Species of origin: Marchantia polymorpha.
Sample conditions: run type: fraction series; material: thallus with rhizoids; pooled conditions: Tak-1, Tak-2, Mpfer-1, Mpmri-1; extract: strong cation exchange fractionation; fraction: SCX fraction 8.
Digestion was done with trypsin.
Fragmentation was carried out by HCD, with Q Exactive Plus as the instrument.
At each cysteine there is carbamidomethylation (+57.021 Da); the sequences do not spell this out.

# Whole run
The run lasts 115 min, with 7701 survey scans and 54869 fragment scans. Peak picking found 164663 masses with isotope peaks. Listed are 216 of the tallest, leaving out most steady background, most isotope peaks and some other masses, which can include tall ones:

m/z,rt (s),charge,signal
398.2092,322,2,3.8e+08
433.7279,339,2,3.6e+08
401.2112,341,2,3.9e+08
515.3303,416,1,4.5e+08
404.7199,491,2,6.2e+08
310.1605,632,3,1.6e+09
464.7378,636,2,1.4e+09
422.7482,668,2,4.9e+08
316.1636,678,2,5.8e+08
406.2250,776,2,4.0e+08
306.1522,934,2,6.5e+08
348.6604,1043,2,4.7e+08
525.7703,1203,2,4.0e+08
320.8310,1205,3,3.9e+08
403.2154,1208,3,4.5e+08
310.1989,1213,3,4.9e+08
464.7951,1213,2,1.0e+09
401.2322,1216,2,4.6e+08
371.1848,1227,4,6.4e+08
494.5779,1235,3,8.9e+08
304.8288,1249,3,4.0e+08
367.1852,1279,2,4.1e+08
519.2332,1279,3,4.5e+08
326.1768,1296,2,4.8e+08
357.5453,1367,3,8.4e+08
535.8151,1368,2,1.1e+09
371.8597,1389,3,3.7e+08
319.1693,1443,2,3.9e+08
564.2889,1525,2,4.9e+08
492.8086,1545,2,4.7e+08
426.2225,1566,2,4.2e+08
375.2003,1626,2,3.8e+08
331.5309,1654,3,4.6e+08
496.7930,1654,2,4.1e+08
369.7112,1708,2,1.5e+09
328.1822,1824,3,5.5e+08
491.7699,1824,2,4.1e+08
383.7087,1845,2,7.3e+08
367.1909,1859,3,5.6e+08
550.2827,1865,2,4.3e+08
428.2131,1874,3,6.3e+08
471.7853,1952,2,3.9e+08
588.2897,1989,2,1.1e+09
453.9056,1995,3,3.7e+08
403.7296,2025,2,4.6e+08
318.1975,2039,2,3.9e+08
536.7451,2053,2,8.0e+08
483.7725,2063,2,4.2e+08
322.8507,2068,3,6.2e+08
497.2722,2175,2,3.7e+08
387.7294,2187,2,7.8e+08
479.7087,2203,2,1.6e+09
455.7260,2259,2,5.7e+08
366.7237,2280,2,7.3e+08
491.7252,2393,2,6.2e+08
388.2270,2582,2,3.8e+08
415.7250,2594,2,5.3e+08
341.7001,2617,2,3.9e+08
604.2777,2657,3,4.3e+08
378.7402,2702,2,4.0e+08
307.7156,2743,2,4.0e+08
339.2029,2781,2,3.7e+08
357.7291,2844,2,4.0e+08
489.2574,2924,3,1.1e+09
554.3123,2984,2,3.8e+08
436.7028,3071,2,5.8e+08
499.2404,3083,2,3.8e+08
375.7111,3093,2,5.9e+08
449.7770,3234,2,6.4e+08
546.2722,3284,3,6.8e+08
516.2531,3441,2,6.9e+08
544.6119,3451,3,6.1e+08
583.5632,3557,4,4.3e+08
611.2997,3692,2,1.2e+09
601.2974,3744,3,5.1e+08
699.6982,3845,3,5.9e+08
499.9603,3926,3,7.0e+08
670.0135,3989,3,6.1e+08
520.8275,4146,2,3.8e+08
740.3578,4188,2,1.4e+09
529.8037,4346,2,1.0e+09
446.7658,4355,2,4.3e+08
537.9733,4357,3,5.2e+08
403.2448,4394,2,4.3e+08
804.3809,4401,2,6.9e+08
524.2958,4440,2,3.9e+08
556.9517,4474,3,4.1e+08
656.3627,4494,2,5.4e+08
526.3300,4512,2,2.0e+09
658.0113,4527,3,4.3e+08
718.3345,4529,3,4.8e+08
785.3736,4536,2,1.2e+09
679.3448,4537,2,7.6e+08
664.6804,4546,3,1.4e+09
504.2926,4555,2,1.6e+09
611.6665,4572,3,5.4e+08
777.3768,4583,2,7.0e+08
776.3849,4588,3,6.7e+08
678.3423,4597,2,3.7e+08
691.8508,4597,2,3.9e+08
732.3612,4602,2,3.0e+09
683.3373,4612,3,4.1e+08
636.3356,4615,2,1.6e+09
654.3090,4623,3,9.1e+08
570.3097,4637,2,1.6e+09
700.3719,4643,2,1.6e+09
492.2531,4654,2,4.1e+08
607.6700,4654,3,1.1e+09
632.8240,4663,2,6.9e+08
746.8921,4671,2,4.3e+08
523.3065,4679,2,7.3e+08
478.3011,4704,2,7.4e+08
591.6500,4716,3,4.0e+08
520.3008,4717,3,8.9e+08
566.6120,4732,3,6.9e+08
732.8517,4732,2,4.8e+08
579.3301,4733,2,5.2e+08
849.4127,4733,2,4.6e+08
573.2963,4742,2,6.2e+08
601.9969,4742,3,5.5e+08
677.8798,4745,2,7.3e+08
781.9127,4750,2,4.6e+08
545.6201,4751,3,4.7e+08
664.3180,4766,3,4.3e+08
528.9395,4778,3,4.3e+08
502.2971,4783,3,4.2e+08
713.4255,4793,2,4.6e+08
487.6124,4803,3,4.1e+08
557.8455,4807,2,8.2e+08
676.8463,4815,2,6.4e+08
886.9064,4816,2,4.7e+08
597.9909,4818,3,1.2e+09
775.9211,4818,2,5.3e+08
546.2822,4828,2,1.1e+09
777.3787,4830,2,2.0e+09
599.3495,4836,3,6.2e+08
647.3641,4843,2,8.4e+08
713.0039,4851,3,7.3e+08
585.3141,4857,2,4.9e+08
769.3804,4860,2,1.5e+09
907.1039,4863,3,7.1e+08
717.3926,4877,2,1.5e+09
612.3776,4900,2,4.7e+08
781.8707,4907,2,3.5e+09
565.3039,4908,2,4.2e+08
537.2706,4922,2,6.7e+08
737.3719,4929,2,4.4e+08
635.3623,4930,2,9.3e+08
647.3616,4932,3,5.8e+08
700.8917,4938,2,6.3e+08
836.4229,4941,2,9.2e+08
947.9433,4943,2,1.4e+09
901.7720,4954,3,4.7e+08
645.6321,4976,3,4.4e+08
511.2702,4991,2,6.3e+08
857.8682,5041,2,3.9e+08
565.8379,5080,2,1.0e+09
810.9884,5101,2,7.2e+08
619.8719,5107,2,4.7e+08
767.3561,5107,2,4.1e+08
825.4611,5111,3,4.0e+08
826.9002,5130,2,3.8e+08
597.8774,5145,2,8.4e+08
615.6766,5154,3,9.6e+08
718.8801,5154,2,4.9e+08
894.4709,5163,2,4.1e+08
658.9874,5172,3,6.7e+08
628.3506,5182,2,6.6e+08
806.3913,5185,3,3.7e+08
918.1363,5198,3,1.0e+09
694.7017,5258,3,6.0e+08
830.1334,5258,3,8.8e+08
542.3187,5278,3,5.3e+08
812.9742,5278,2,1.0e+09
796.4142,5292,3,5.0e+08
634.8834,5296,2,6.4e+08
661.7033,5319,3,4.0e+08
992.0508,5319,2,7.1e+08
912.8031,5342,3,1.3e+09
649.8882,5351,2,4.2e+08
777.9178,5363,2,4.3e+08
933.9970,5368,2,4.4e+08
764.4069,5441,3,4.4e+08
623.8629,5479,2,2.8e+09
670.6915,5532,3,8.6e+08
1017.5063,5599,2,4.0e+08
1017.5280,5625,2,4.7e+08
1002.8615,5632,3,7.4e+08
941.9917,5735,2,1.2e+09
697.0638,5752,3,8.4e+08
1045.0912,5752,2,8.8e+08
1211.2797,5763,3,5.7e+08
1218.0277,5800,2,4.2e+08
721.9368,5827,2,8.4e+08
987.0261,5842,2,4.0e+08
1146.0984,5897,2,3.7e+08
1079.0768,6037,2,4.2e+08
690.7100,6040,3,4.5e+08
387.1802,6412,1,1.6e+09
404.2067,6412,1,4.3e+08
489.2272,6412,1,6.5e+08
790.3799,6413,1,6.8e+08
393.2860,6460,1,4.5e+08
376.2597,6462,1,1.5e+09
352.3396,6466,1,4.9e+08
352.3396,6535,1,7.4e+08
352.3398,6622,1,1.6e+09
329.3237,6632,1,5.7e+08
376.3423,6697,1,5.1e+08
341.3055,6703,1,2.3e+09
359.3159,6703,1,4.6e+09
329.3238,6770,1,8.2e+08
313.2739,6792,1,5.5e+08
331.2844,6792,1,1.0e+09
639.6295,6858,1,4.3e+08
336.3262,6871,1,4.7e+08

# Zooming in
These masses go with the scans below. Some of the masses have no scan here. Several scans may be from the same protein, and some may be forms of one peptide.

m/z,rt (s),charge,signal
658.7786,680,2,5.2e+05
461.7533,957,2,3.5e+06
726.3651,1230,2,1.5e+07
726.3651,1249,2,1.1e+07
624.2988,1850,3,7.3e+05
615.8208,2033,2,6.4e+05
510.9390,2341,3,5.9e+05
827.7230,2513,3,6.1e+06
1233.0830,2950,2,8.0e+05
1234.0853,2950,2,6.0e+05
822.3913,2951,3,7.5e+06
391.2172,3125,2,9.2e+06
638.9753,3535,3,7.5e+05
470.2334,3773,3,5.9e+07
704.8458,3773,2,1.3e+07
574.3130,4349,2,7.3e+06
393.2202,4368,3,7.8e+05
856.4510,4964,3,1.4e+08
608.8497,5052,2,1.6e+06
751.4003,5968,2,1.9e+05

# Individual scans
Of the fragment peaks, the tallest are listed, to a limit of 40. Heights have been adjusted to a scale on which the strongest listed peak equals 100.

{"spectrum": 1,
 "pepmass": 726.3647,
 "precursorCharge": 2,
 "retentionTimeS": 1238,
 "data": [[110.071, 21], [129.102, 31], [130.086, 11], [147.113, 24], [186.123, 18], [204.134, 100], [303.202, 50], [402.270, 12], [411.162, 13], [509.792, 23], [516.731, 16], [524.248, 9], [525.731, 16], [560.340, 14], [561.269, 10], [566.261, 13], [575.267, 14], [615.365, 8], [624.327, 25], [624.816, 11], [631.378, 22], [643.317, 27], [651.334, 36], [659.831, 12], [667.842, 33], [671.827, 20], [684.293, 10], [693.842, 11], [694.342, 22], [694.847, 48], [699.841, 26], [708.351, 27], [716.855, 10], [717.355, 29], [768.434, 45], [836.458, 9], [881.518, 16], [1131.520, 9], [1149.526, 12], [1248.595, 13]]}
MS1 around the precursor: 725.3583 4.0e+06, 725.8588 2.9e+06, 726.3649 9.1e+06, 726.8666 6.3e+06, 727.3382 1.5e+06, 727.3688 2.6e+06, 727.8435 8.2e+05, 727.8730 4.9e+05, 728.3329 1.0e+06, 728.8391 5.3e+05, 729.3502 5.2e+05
Peptide candidates:
1. M(ox)EAM(ox)VNLATVGVGK (80%)
2. M(ox)EAM(ox)VNLATGVVGK (5%)
Two adjacent residues could be the other way round.
Peak labels for the leading candidate: y1-H2O at 129.102; y1-NH3 at 130.086; y1 at 147.113; y2-H2O at 186.123; y2 at 204.134; y3 at 303.202; y6 at 560.340; y7 at 631.378; precursor-H2O^2+ at 717.355; b11-H2O at 1131.520; b11 at 1149.526; b12 at 1248.595

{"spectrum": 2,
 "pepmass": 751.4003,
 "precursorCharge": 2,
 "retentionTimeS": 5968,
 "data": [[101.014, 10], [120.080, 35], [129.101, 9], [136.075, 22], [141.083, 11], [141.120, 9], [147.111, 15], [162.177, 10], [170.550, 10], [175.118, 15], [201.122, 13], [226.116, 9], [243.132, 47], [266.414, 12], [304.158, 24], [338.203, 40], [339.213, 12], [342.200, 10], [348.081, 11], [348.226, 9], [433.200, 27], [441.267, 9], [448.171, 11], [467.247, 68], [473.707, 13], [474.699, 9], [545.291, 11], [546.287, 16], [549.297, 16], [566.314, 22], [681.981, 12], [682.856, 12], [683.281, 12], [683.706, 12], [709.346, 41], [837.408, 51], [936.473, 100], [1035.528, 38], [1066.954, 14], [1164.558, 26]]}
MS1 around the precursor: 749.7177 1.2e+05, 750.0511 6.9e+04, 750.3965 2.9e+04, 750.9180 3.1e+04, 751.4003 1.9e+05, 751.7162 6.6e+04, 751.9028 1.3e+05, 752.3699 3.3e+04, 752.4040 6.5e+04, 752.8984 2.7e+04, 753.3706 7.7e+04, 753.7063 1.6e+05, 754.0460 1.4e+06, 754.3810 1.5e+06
Peptide candidates:
1. (pyro)-QIIEVVQYIEER (99%)
Peak labels: imm Y at 136.075; y1 at 175.118; int(IE) at 243.132; y2 at 304.158; b3 at 338.203; int(IEV) at 342.200; y3 at 433.200; int(IEVV) at 441.267; b4 at 467.247; y4 at 546.287; b5-NH3 at 549.297; b5 at 566.314; y5 at 709.346; y6 at 837.408; y7 at 936.473; y8 at 1035.528

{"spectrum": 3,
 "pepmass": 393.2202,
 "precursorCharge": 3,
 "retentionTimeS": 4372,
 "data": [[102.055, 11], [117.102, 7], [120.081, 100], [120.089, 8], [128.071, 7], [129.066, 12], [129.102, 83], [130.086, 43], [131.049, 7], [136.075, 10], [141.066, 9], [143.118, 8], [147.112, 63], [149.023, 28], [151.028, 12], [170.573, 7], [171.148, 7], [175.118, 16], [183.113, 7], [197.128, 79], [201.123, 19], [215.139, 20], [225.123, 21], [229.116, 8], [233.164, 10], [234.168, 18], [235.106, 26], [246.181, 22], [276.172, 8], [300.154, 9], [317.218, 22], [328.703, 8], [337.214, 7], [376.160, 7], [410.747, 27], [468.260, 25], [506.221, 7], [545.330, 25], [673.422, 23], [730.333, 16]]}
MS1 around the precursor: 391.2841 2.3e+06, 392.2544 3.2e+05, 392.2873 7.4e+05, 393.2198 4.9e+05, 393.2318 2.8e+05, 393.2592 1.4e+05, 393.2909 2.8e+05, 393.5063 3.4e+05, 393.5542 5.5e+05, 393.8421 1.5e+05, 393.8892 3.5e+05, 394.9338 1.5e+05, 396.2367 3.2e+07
Peptide candidates:
1. ELDFKDLAVK (99%)
Peak labels: a1 at 102.055; imm F at 120.081; y1-H2O at 129.102; y1-NH3 at 130.086; y1 at 147.112; int(LD-CO) at 201.123; a2 at 215.139; b2-H2O at 225.123; int(LD) at 229.116; y2 at 246.181; int(FK) at 276.172; int(DLA) at 300.154; y3 at 317.218; y6-NH3^2+ at 328.703; y6^2+ at 337.214; y7^2+ at 410.747; y8^2+ at 468.260; int(DFKD) at 506.221; y5 at 545.330; y6 at 673.422; b6-H2O at 730.333

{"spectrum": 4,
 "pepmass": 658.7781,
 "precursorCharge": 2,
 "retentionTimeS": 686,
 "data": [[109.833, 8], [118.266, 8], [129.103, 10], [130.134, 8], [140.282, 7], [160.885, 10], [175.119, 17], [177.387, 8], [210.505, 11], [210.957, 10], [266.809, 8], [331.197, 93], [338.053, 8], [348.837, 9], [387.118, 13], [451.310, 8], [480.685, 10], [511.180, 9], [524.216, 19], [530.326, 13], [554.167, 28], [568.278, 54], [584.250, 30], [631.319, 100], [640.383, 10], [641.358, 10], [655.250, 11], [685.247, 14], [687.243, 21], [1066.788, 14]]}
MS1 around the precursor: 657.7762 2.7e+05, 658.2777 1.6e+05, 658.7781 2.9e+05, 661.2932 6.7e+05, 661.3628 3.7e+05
Peptide candidates: unknown

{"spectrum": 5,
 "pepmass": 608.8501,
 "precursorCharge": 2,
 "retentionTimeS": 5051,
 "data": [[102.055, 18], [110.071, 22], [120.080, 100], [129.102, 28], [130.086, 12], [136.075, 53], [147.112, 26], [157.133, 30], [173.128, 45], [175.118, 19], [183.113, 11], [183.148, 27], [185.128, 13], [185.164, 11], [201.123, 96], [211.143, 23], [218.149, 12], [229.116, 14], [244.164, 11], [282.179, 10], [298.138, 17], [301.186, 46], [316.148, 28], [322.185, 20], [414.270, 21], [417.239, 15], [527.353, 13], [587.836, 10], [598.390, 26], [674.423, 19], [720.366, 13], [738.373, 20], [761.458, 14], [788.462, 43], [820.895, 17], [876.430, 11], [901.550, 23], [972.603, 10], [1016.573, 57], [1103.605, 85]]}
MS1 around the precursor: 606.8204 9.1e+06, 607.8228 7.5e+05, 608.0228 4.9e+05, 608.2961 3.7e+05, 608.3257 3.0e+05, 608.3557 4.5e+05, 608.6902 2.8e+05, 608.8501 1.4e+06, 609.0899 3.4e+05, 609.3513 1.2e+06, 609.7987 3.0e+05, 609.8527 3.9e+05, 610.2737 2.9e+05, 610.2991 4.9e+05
Peptide candidates:
1. ISDLNFLIGPK (99%)
Peak labels: imm F at 120.080; y1-H2O at 129.102; y1-NH3 at 130.086; y1 at 147.112; a2 at 173.128; b2-H2O at 183.113; b2 at 201.123; int(DL) at 229.116; y2 at 244.164; b3-H2O at 298.138; y3 at 301.186; b3 at 316.148; y4 at 414.270; y5 at 527.353; y6 at 674.423; y7 at 788.462; y8 at 901.550; y9 at 1016.573; y10 at 1103.605

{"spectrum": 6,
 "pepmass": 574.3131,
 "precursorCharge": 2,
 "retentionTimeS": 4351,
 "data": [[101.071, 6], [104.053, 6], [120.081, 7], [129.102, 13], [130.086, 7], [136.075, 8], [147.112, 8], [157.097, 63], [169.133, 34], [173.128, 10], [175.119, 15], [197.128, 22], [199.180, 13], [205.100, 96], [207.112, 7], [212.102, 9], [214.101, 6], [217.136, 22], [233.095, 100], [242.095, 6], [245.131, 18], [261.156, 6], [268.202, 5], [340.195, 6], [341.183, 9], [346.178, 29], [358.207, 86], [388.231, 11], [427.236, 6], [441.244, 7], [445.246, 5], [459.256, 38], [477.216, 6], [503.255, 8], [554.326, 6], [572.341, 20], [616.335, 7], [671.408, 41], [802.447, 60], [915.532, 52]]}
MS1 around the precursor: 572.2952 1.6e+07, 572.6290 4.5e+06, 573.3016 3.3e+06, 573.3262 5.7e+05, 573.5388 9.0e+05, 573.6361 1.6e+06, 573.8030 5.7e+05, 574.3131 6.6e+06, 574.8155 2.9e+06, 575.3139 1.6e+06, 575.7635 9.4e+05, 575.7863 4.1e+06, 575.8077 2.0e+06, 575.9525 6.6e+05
Peptide candidates:
1. TMIMVLTPNK (99%)
Peak labels: imm M at 104.053; y1-H2O at 129.102; y1-NH3 at 130.086; y1 at 147.112; a2 at 205.100; int(PN) at 212.102; int(MI-CO) at 217.136; b2 at 233.095; int(MI) at 245.131; y2 at 261.156; y3-H2O at 340.195; y3-NH3 at 341.183; b3 at 346.178; y3 at 358.207; y4-H2O at 441.244; int(MVLT) at 445.246; y4 at 459.256; b4 at 477.216; y5-H2O at 554.326; y5 at 572.341; y6 at 671.408; y7 at 802.447; y8 at 915.532

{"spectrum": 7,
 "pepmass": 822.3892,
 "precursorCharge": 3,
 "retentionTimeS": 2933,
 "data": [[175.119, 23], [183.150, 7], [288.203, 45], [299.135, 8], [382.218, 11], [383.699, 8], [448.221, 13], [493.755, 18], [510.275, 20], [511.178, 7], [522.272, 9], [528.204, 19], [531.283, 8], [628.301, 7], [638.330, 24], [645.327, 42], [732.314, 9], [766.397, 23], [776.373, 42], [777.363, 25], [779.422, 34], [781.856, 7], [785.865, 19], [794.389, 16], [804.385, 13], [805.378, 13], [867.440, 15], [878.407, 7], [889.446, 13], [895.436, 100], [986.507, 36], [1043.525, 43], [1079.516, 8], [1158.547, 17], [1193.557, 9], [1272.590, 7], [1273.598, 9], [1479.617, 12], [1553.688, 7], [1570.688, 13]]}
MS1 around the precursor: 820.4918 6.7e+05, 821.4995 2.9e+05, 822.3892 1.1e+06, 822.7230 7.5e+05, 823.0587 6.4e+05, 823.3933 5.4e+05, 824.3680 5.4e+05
Peptide candidates:
1. RGPAQQQEPSNNDGPLMNQDIR (99%)
Peak labels: y1 at 175.119; y2 at 288.203; int(PSN) at 299.135; b4 at 382.218; b7^2+ at 383.699; b8^2+ at 448.221; y8^2+ at 493.755; b5 at 510.275; y9^2+ at 522.272; int(PSNND) at 528.204; y4 at 531.283; y5-NH3 at 628.301; b6 at 638.330; y5 at 645.327; b7 at 766.397; y6 at 776.373; y14-NH3^2+ at 777.363; y14^2+ at 785.865; a8 at 867.440; b8-NH3 at 878.407; y7 at 889.446; b8 at 895.436; y8 at 986.507; y9 at 1043.525; b10 at 1079.516; y10 at 1158.547; b11 at 1193.557; y11 at 1272.590; y11 isotope at 1273.598; y14-NH3 at 1553.688

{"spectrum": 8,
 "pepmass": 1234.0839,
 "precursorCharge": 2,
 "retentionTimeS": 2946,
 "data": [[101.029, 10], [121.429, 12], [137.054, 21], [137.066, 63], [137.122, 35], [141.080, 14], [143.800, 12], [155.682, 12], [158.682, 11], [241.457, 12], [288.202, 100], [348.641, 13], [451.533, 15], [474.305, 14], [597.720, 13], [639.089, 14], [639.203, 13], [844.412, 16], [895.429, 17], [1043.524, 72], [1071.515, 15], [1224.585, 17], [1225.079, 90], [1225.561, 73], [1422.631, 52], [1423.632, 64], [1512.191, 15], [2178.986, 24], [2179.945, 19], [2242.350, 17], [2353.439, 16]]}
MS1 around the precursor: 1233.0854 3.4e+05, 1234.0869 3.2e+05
Peptide candidates:
1. RGPAQQQEPSNNDGPLMNQDIR as its M+2 isotope (60%)
2. anything else (40%)
Peak labels: y2 at 288.202; b8 at 895.429; y9 at 1043.524; precursor-NH3^2+ at 1224.585; precursor-NH3^2+ isotope at 1225.079; b13 at 1422.631; b13 isotope at 1423.632

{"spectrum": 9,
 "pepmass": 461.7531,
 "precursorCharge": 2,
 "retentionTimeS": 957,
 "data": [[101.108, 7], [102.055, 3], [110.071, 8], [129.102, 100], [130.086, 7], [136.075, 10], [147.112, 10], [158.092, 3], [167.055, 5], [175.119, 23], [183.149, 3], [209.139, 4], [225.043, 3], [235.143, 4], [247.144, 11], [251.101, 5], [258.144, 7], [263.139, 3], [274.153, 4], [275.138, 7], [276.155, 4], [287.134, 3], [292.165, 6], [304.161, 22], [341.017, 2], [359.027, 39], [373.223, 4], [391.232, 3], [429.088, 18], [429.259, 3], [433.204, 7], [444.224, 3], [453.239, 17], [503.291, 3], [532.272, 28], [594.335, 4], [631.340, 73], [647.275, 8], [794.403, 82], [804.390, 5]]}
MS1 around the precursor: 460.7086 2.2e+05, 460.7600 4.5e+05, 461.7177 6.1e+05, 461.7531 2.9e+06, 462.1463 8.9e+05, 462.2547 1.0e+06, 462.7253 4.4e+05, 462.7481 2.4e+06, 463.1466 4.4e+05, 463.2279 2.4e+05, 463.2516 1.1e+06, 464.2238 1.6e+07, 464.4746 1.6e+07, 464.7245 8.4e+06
Peptide candidates:
1. KYQQLDK (75%)
2. anything else (25%)
Peak labels: a1 at 101.108; y1-H2O at 129.102; y1-NH3 at 130.086; imm Y at 136.075; y1 at 147.112; b2-H2O at 274.153; b2-NH3 at 275.138; b2 at 292.165; precursor-NH3^2+ at 453.239; y5 at 631.340; y6 at 794.403

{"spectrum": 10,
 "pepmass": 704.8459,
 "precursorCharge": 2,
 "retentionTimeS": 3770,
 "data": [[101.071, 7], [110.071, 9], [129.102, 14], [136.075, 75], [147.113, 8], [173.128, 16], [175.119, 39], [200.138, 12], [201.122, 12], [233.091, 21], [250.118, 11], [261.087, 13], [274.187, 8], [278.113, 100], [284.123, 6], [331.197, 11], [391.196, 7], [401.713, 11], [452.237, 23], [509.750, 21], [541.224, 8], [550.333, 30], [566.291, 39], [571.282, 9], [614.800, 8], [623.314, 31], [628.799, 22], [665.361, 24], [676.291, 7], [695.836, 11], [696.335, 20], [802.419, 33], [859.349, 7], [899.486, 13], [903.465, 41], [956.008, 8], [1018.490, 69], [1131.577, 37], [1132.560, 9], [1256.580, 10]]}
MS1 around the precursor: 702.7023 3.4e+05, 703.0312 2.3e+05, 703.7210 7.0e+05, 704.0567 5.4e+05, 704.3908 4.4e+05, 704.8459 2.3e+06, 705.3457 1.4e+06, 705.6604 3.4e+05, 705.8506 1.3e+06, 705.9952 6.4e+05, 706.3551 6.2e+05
Peptide candidates:
1. YNIDTHDYLVR (99%)
Peak labels: imm H at 110.071; imm Y at 136.075; y1 at 175.119; a2 at 250.118; b2-NH3 at 261.087; y2 at 274.187; b2 at 278.113; b3 at 391.196; y6^2+ at 401.713; y7^2+ at 452.237; y8^2+ at 509.750; y4 at 550.333; y9^2+ at 566.291; y10-NH3^2+ at 614.800; y10^2+ at 623.314; y5 at 665.361; precursor-H2O^2+ at 695.836; precursor-NH3^2+ at 696.335; y6 at 802.419; b7 at 859.349; y7 at 903.465; y8 at 1018.490; y9 at 1131.577

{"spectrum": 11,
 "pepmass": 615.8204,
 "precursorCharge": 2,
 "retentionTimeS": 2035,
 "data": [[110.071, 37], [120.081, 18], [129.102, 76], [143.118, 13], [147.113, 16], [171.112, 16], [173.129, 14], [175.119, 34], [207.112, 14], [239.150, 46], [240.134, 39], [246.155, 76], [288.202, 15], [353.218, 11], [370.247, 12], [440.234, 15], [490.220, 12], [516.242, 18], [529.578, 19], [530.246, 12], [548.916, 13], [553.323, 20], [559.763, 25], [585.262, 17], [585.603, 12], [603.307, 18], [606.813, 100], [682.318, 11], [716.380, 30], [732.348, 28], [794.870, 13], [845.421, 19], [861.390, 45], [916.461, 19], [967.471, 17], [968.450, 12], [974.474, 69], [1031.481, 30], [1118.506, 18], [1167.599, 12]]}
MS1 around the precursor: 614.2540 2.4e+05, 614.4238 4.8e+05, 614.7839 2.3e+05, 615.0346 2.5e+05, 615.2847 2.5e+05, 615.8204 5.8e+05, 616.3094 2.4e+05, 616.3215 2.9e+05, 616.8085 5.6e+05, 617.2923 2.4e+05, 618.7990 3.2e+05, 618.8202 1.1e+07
Peptide candidates:
1. QKLEEIEDAR (99%)
Peak labels: y1 at 175.119; b2-H2O at 239.150; b2-NH3 at 240.134; y2 at 246.155; b3-NH3 at 353.218; b3 at 370.247; y4 at 490.220; y5 at 603.307; precursor-H2O^2+ at 606.813; y6 at 732.348; y7 at 861.390; b8-H2O at 967.471; b8-NH3 at 968.450; y8 at 974.474

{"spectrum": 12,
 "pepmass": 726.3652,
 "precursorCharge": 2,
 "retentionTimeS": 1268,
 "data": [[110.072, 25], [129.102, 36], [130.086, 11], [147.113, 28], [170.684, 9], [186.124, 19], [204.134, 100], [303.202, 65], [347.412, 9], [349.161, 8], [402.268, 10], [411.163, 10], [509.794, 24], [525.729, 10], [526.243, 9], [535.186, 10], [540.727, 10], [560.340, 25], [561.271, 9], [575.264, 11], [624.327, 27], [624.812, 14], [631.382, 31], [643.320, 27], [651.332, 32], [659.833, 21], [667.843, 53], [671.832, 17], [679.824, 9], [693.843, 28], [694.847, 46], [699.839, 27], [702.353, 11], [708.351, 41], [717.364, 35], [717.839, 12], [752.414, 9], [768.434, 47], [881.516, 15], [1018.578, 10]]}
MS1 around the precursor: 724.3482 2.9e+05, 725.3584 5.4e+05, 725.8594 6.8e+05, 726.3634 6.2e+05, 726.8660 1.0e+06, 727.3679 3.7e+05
Peptide candidates:
1. M(ox)EAM(ox)VNLATVGVGK (85%)
2. anything else (15%)
Peak labels: y1-H2O at 129.102; y1-NH3 at 130.086; y1 at 147.113; y2-H2O at 186.124; y2 at 204.134; y3 at 303.202; y6 at 560.340; y7 at 631.382; precursor-H2O^2+ at 717.364

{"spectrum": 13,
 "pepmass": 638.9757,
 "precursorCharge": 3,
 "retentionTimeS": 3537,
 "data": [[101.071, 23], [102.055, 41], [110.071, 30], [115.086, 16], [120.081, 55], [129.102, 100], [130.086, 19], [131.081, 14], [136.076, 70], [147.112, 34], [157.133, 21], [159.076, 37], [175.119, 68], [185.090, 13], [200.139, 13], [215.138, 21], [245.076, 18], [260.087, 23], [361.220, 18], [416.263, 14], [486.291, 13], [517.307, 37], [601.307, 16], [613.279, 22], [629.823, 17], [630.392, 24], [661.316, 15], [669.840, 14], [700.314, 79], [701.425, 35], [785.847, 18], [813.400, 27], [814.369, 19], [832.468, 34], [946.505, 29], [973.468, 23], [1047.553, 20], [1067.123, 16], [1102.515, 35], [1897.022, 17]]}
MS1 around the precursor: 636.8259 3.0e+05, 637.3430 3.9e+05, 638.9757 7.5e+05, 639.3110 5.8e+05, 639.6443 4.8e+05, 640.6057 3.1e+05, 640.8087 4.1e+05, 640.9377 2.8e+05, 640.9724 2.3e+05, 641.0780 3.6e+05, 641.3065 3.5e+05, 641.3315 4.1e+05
Peptide candidates:
1. KALQCLSGDELSSYSEK (90%)
Peak labels: imm Q at 101.071; imm E at 102.055; y1-H2O at 129.102; y1-NH3 at 130.086; imm Y at 136.076; y1 at 147.112; b2 at 200.139; int(SGD) at 260.087; b5 at 601.307; y5 at 613.279; y6 at 700.314; y7 at 813.400; b9 at 973.468; b10 at 1102.515

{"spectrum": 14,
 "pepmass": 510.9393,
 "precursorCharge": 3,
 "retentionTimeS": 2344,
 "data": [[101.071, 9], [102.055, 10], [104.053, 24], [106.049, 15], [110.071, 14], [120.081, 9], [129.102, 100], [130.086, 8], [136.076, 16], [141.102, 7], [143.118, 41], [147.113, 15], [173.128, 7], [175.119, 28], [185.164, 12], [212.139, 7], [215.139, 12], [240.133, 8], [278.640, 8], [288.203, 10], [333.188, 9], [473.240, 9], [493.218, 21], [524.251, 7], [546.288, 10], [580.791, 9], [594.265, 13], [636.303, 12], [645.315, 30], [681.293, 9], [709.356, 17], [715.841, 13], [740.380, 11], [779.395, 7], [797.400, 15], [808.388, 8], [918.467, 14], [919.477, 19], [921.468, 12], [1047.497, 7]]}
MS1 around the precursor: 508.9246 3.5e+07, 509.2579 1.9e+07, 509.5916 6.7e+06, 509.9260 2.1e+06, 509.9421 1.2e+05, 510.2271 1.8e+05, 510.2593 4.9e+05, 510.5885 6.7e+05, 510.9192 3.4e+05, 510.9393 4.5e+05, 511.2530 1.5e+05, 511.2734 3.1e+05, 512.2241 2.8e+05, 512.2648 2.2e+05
Peptide candidates:
1. LKELDEEKEELR (99%)
Peak labels: imm E at 102.055; y1 at 175.119; y2 at 288.203; y8^2+ at 524.251; y4 at 546.288; y9^2+ at 580.791; y10-H2O^2+ at 636.303; y10^2+ at 645.315; y11^2+ at 709.356; y8 at 1047.497

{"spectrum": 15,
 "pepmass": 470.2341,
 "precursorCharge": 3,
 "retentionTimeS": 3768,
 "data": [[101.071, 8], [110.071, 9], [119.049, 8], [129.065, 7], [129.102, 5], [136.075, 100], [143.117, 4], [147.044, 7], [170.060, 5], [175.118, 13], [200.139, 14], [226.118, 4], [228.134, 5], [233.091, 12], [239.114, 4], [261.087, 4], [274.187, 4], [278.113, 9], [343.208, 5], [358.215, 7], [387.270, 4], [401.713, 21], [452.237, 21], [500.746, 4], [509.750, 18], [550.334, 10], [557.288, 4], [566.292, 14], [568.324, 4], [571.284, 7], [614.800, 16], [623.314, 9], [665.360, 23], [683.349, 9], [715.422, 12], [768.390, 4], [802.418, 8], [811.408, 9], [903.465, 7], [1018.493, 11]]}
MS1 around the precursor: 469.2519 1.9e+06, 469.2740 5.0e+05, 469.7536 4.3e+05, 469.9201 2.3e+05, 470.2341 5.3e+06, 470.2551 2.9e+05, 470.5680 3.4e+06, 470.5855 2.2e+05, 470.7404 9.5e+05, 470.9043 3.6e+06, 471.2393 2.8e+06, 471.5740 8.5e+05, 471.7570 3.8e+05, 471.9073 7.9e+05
The same neutral mass as scan 10, at another charge and at about the same time. Recurring here: scan 10's y6, y6^2+, y7, y7^2+, y8, y8^2+, y9^2+ and y10^2+.
Peptide candidates:
1. YNIDTHDYLVR (99%)
Peak labels: imm H at 110.071; imm Y at 136.075; y1 at 175.118; int(NI-CO) at 200.139; int(NI) at 228.134; int(TH) at 239.114; b2-NH3 at 261.087; y2 at 274.187; b2 at 278.113; y3 at 387.270; y6^2+ at 401.713; y7^2+ at 452.237; y8-H2O^2+ at 500.746; y8^2+ at 509.750; y4 at 550.334; y9-H2O^2+ at 557.288; y9^2+ at 566.292; y10-NH3^2+ at 614.800; y10^2+ at 623.314; y5 at 665.360; y6 at 802.418; y7 at 903.465; y8 at 1018.493

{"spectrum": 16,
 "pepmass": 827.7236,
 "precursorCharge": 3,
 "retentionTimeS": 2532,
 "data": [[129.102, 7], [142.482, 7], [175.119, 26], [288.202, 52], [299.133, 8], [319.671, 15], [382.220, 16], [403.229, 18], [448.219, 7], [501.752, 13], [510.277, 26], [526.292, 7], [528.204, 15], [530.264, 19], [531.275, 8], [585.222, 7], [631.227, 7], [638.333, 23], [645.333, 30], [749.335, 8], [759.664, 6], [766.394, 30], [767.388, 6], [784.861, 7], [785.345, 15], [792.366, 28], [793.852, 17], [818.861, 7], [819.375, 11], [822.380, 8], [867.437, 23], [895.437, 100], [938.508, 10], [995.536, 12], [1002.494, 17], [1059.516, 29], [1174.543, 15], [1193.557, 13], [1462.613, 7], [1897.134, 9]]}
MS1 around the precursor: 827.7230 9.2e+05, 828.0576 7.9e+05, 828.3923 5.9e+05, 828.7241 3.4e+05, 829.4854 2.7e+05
Compared with scan 7, the neutral mass is about 16.00 Da heavier. Recurring here: scan 7's b6, b7, b8, b8^2+, b11, y1, y2 and y5. Shifted by that mass, divided by the ion's charge: scan 7's y6 to 792.366, y8 to 1002.494, y8^2+ to 501.752, y9 to 1059.516, y9^2+ to 530.264.
Peptide candidates:
1. RGPAQQQEPSNNDGPLM(ox)NQDIR (99%)
Peak labels: y1 at 175.119; y2 at 288.202; int(PSN) at 299.133; b6^2+ at 319.671; b4 at 382.220; y3 at 403.229; b8^2+ at 448.219; y8^2+ at 501.752; b5 at 510.277; int(PSNND) at 528.204; y9^2+ at 530.264; int(PSNNDG) at 585.222; b6 at 638.333; y5 at 645.333; b7 at 766.394; y14-H2O^2+ at 784.861; y14-NH3^2+ at 785.345; y6 at 792.366; y14^2+ at 793.852; a8 at 867.437; b8 at 895.437; y8 at 1002.494; y9 at 1059.516; y10 at 1174.543; b11 at 1193.557; b14-NH3 at 1462.613

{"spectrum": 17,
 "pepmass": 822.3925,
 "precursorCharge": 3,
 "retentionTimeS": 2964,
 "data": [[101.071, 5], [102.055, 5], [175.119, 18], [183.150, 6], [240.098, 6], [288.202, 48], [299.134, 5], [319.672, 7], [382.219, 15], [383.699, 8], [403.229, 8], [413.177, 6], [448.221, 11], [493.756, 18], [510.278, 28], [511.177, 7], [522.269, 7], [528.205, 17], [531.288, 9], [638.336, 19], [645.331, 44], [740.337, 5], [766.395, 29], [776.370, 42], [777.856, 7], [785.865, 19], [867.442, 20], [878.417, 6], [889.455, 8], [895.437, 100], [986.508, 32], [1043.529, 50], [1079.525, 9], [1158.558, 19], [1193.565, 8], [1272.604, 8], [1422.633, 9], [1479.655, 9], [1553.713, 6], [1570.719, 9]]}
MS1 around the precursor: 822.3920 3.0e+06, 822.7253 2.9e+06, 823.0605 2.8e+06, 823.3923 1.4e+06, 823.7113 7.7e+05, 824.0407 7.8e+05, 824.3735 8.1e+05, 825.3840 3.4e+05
The same precursor as scan 7. Shared peaks include scan 7's y7, y8, y8^2+, y9, y9^2+, y10, y11 and y14^2+.
Peptide candidates:
1. RGPAQQQEPSNNDGPLMNQDIR (99%)
Peak labels: imm Q at 101.071; imm E at 102.055; y1 at 175.119; y2 at 288.202; int(PSN) at 299.134; b6^2+ at 319.672; b4 at 382.219; b7^2+ at 383.699; y3 at 403.229; int(PSNN) at 413.177; b8^2+ at 448.221; y8^2+ at 493.756; b5 at 510.278; y9^2+ at 522.269; int(PSNND) at 528.205; y4 at 531.288; b6 at 638.336; y5 at 645.331; b14^2+ at 740.337; b7 at 766.395; y6 at 776.370; y14^2+ at 785.865; a8 at 867.442; b8-NH3 at 878.417; y7 at 889.455; b8 at 895.437; y8 at 986.508; y9 at 1043.529; b10 at 1079.525; y10 at 1158.558; b11 at 1193.565; y11 at 1272.604; b13 at 1422.633; b14 at 1479.655; y14-NH3 at 1553.713; y14 at 1570.719

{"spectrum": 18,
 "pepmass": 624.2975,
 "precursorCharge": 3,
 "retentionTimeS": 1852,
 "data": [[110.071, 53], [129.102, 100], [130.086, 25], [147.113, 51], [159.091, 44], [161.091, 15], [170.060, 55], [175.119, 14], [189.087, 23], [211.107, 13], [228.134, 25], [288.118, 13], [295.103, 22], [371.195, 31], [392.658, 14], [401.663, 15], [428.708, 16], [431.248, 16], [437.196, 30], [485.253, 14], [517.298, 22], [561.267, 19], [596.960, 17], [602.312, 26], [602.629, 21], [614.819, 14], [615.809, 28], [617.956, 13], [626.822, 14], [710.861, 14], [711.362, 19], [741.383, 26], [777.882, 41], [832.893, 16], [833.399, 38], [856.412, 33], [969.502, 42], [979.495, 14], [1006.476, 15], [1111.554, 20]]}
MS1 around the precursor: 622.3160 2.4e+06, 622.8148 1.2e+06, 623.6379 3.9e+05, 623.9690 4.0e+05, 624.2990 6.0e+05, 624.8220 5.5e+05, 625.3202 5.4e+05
Peptide candidates:
1. STNM(ox)HNTVLDSHEQLK as its M+1 isotope (98%)
Peak labels: imm H at 110.071; y1-H2O at 129.102; y1-NH3 at 130.086; y1 at 147.113; a2 at 161.091; b2 at 189.087; y6^2+ at 371.195; b7-H2O^2+ at 392.658; b7^2+ at 401.663; y7^2+ at 428.708; y8^2+ at 485.253; y4 at 517.298; y14^3+ at 561.267; precursor-CH4SO^3+ at 602.629; precursor-H2O^3+ at 617.956; y12^2+ at 710.861; y12^2+ isotope at 711.362; y6 at 741.383; y14-NH3^2+ at 832.893; y14-NH3^2+ isotope at 833.399; y7 at 856.412; y8 at 969.502

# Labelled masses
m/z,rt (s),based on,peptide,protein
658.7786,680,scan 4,unassigned,-
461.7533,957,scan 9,KYQQLDK (uncertain),"Structural maintenance of chromosomes protein (A0AAF6BGP3), if the peptide is right"
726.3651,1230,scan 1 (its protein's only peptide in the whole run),M(ox)EAM(ox)VNLATVGVGK (uncertain),"Importin N-terminal domain-containing protein (A0A176WN06), if the peptide is right (rests on one peptide)"
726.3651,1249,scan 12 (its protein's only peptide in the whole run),M(ox)EAM(ox)VNLATVGVGK,Importin N-terminal domain-containing protein (A0A176WN06) (rests on one peptide)
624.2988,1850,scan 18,STNM(ox)HNTVLDSHEQLK as its M+1 isotope,Structural maintenance of chromosomes protein (A0AAF6BGP3)
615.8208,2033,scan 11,QKLEEIEDAR,Structural maintenance of chromosomes protein (A0AAF6BGP3)
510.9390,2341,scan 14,LKELDEEKEELR,Structural maintenance of chromosomes protein (A0AAF6BGP3)
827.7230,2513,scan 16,RGPAQQQEPSNNDGPLM(ox)NQDIR,Translation initiation factor IF-3 (A0A176W3B0)
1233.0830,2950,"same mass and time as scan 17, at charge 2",RGPAQQQEPSNNDGPLMNQDIR,Translation initiation factor IF-3 (A0A176W3B0)
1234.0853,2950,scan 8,RGPAQQQEPSNNDGPLMNQDIR as its M+2 isotope (uncertain),"Translation initiation factor IF-3 (A0A176W3B0), if the peptide is right"
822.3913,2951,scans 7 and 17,RGPAQQQEPSNNDGPLMNQDIR,Translation initiation factor IF-3 (A0A176W3B0)
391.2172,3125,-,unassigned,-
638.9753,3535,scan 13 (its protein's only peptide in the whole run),KALQCLSGDELSSYSEK,Tyrosinase copper-binding domain-containing protein (A0A176WHX1) (rests on one peptide)
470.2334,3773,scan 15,YNIDTHDYLVR,Translation initiation factor IF-3 (A0A176W3B0)
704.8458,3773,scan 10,YNIDTHDYLVR,Translation initiation factor IF-3 (A0A176W3B0)
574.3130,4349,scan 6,TMIMVLTPNK,Translation initiation factor IF-3 (A0A176W3B0)
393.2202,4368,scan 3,ELDFKDLAVK,Translation initiation factor IF-3 (A0A176W3B0)
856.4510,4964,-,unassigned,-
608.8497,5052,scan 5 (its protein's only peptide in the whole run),ISDLNFLIGPK,DNA 3'-5' helicase (A0A176VKC8) (rests on one peptide)
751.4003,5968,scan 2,(pyro)-QIIEVVQYIEER,Structural maintenance of chromosomes protein (A0AAF6BGP3)

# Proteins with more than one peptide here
- Scans 2, 11, 14 and 18: 4 peptides of Structural maintenance of chromosomes protein (Mp_5g09700, A0AAF6BGP3). These scans cover residues 188-211, 237-246 and 253-268 of its 1205 residues. Scan 9 may belong here too.
- Scans 3, 6, 7, 10, 15, 16 and 17: 4 peptides of Translation initiation factor IF-3 (AXG93_3857s1270, A0A176W3B0). These scans cover residues 97-118, 200-210, 234-243 and 268-277 of its 318 residues. Scan 8 may belong here too.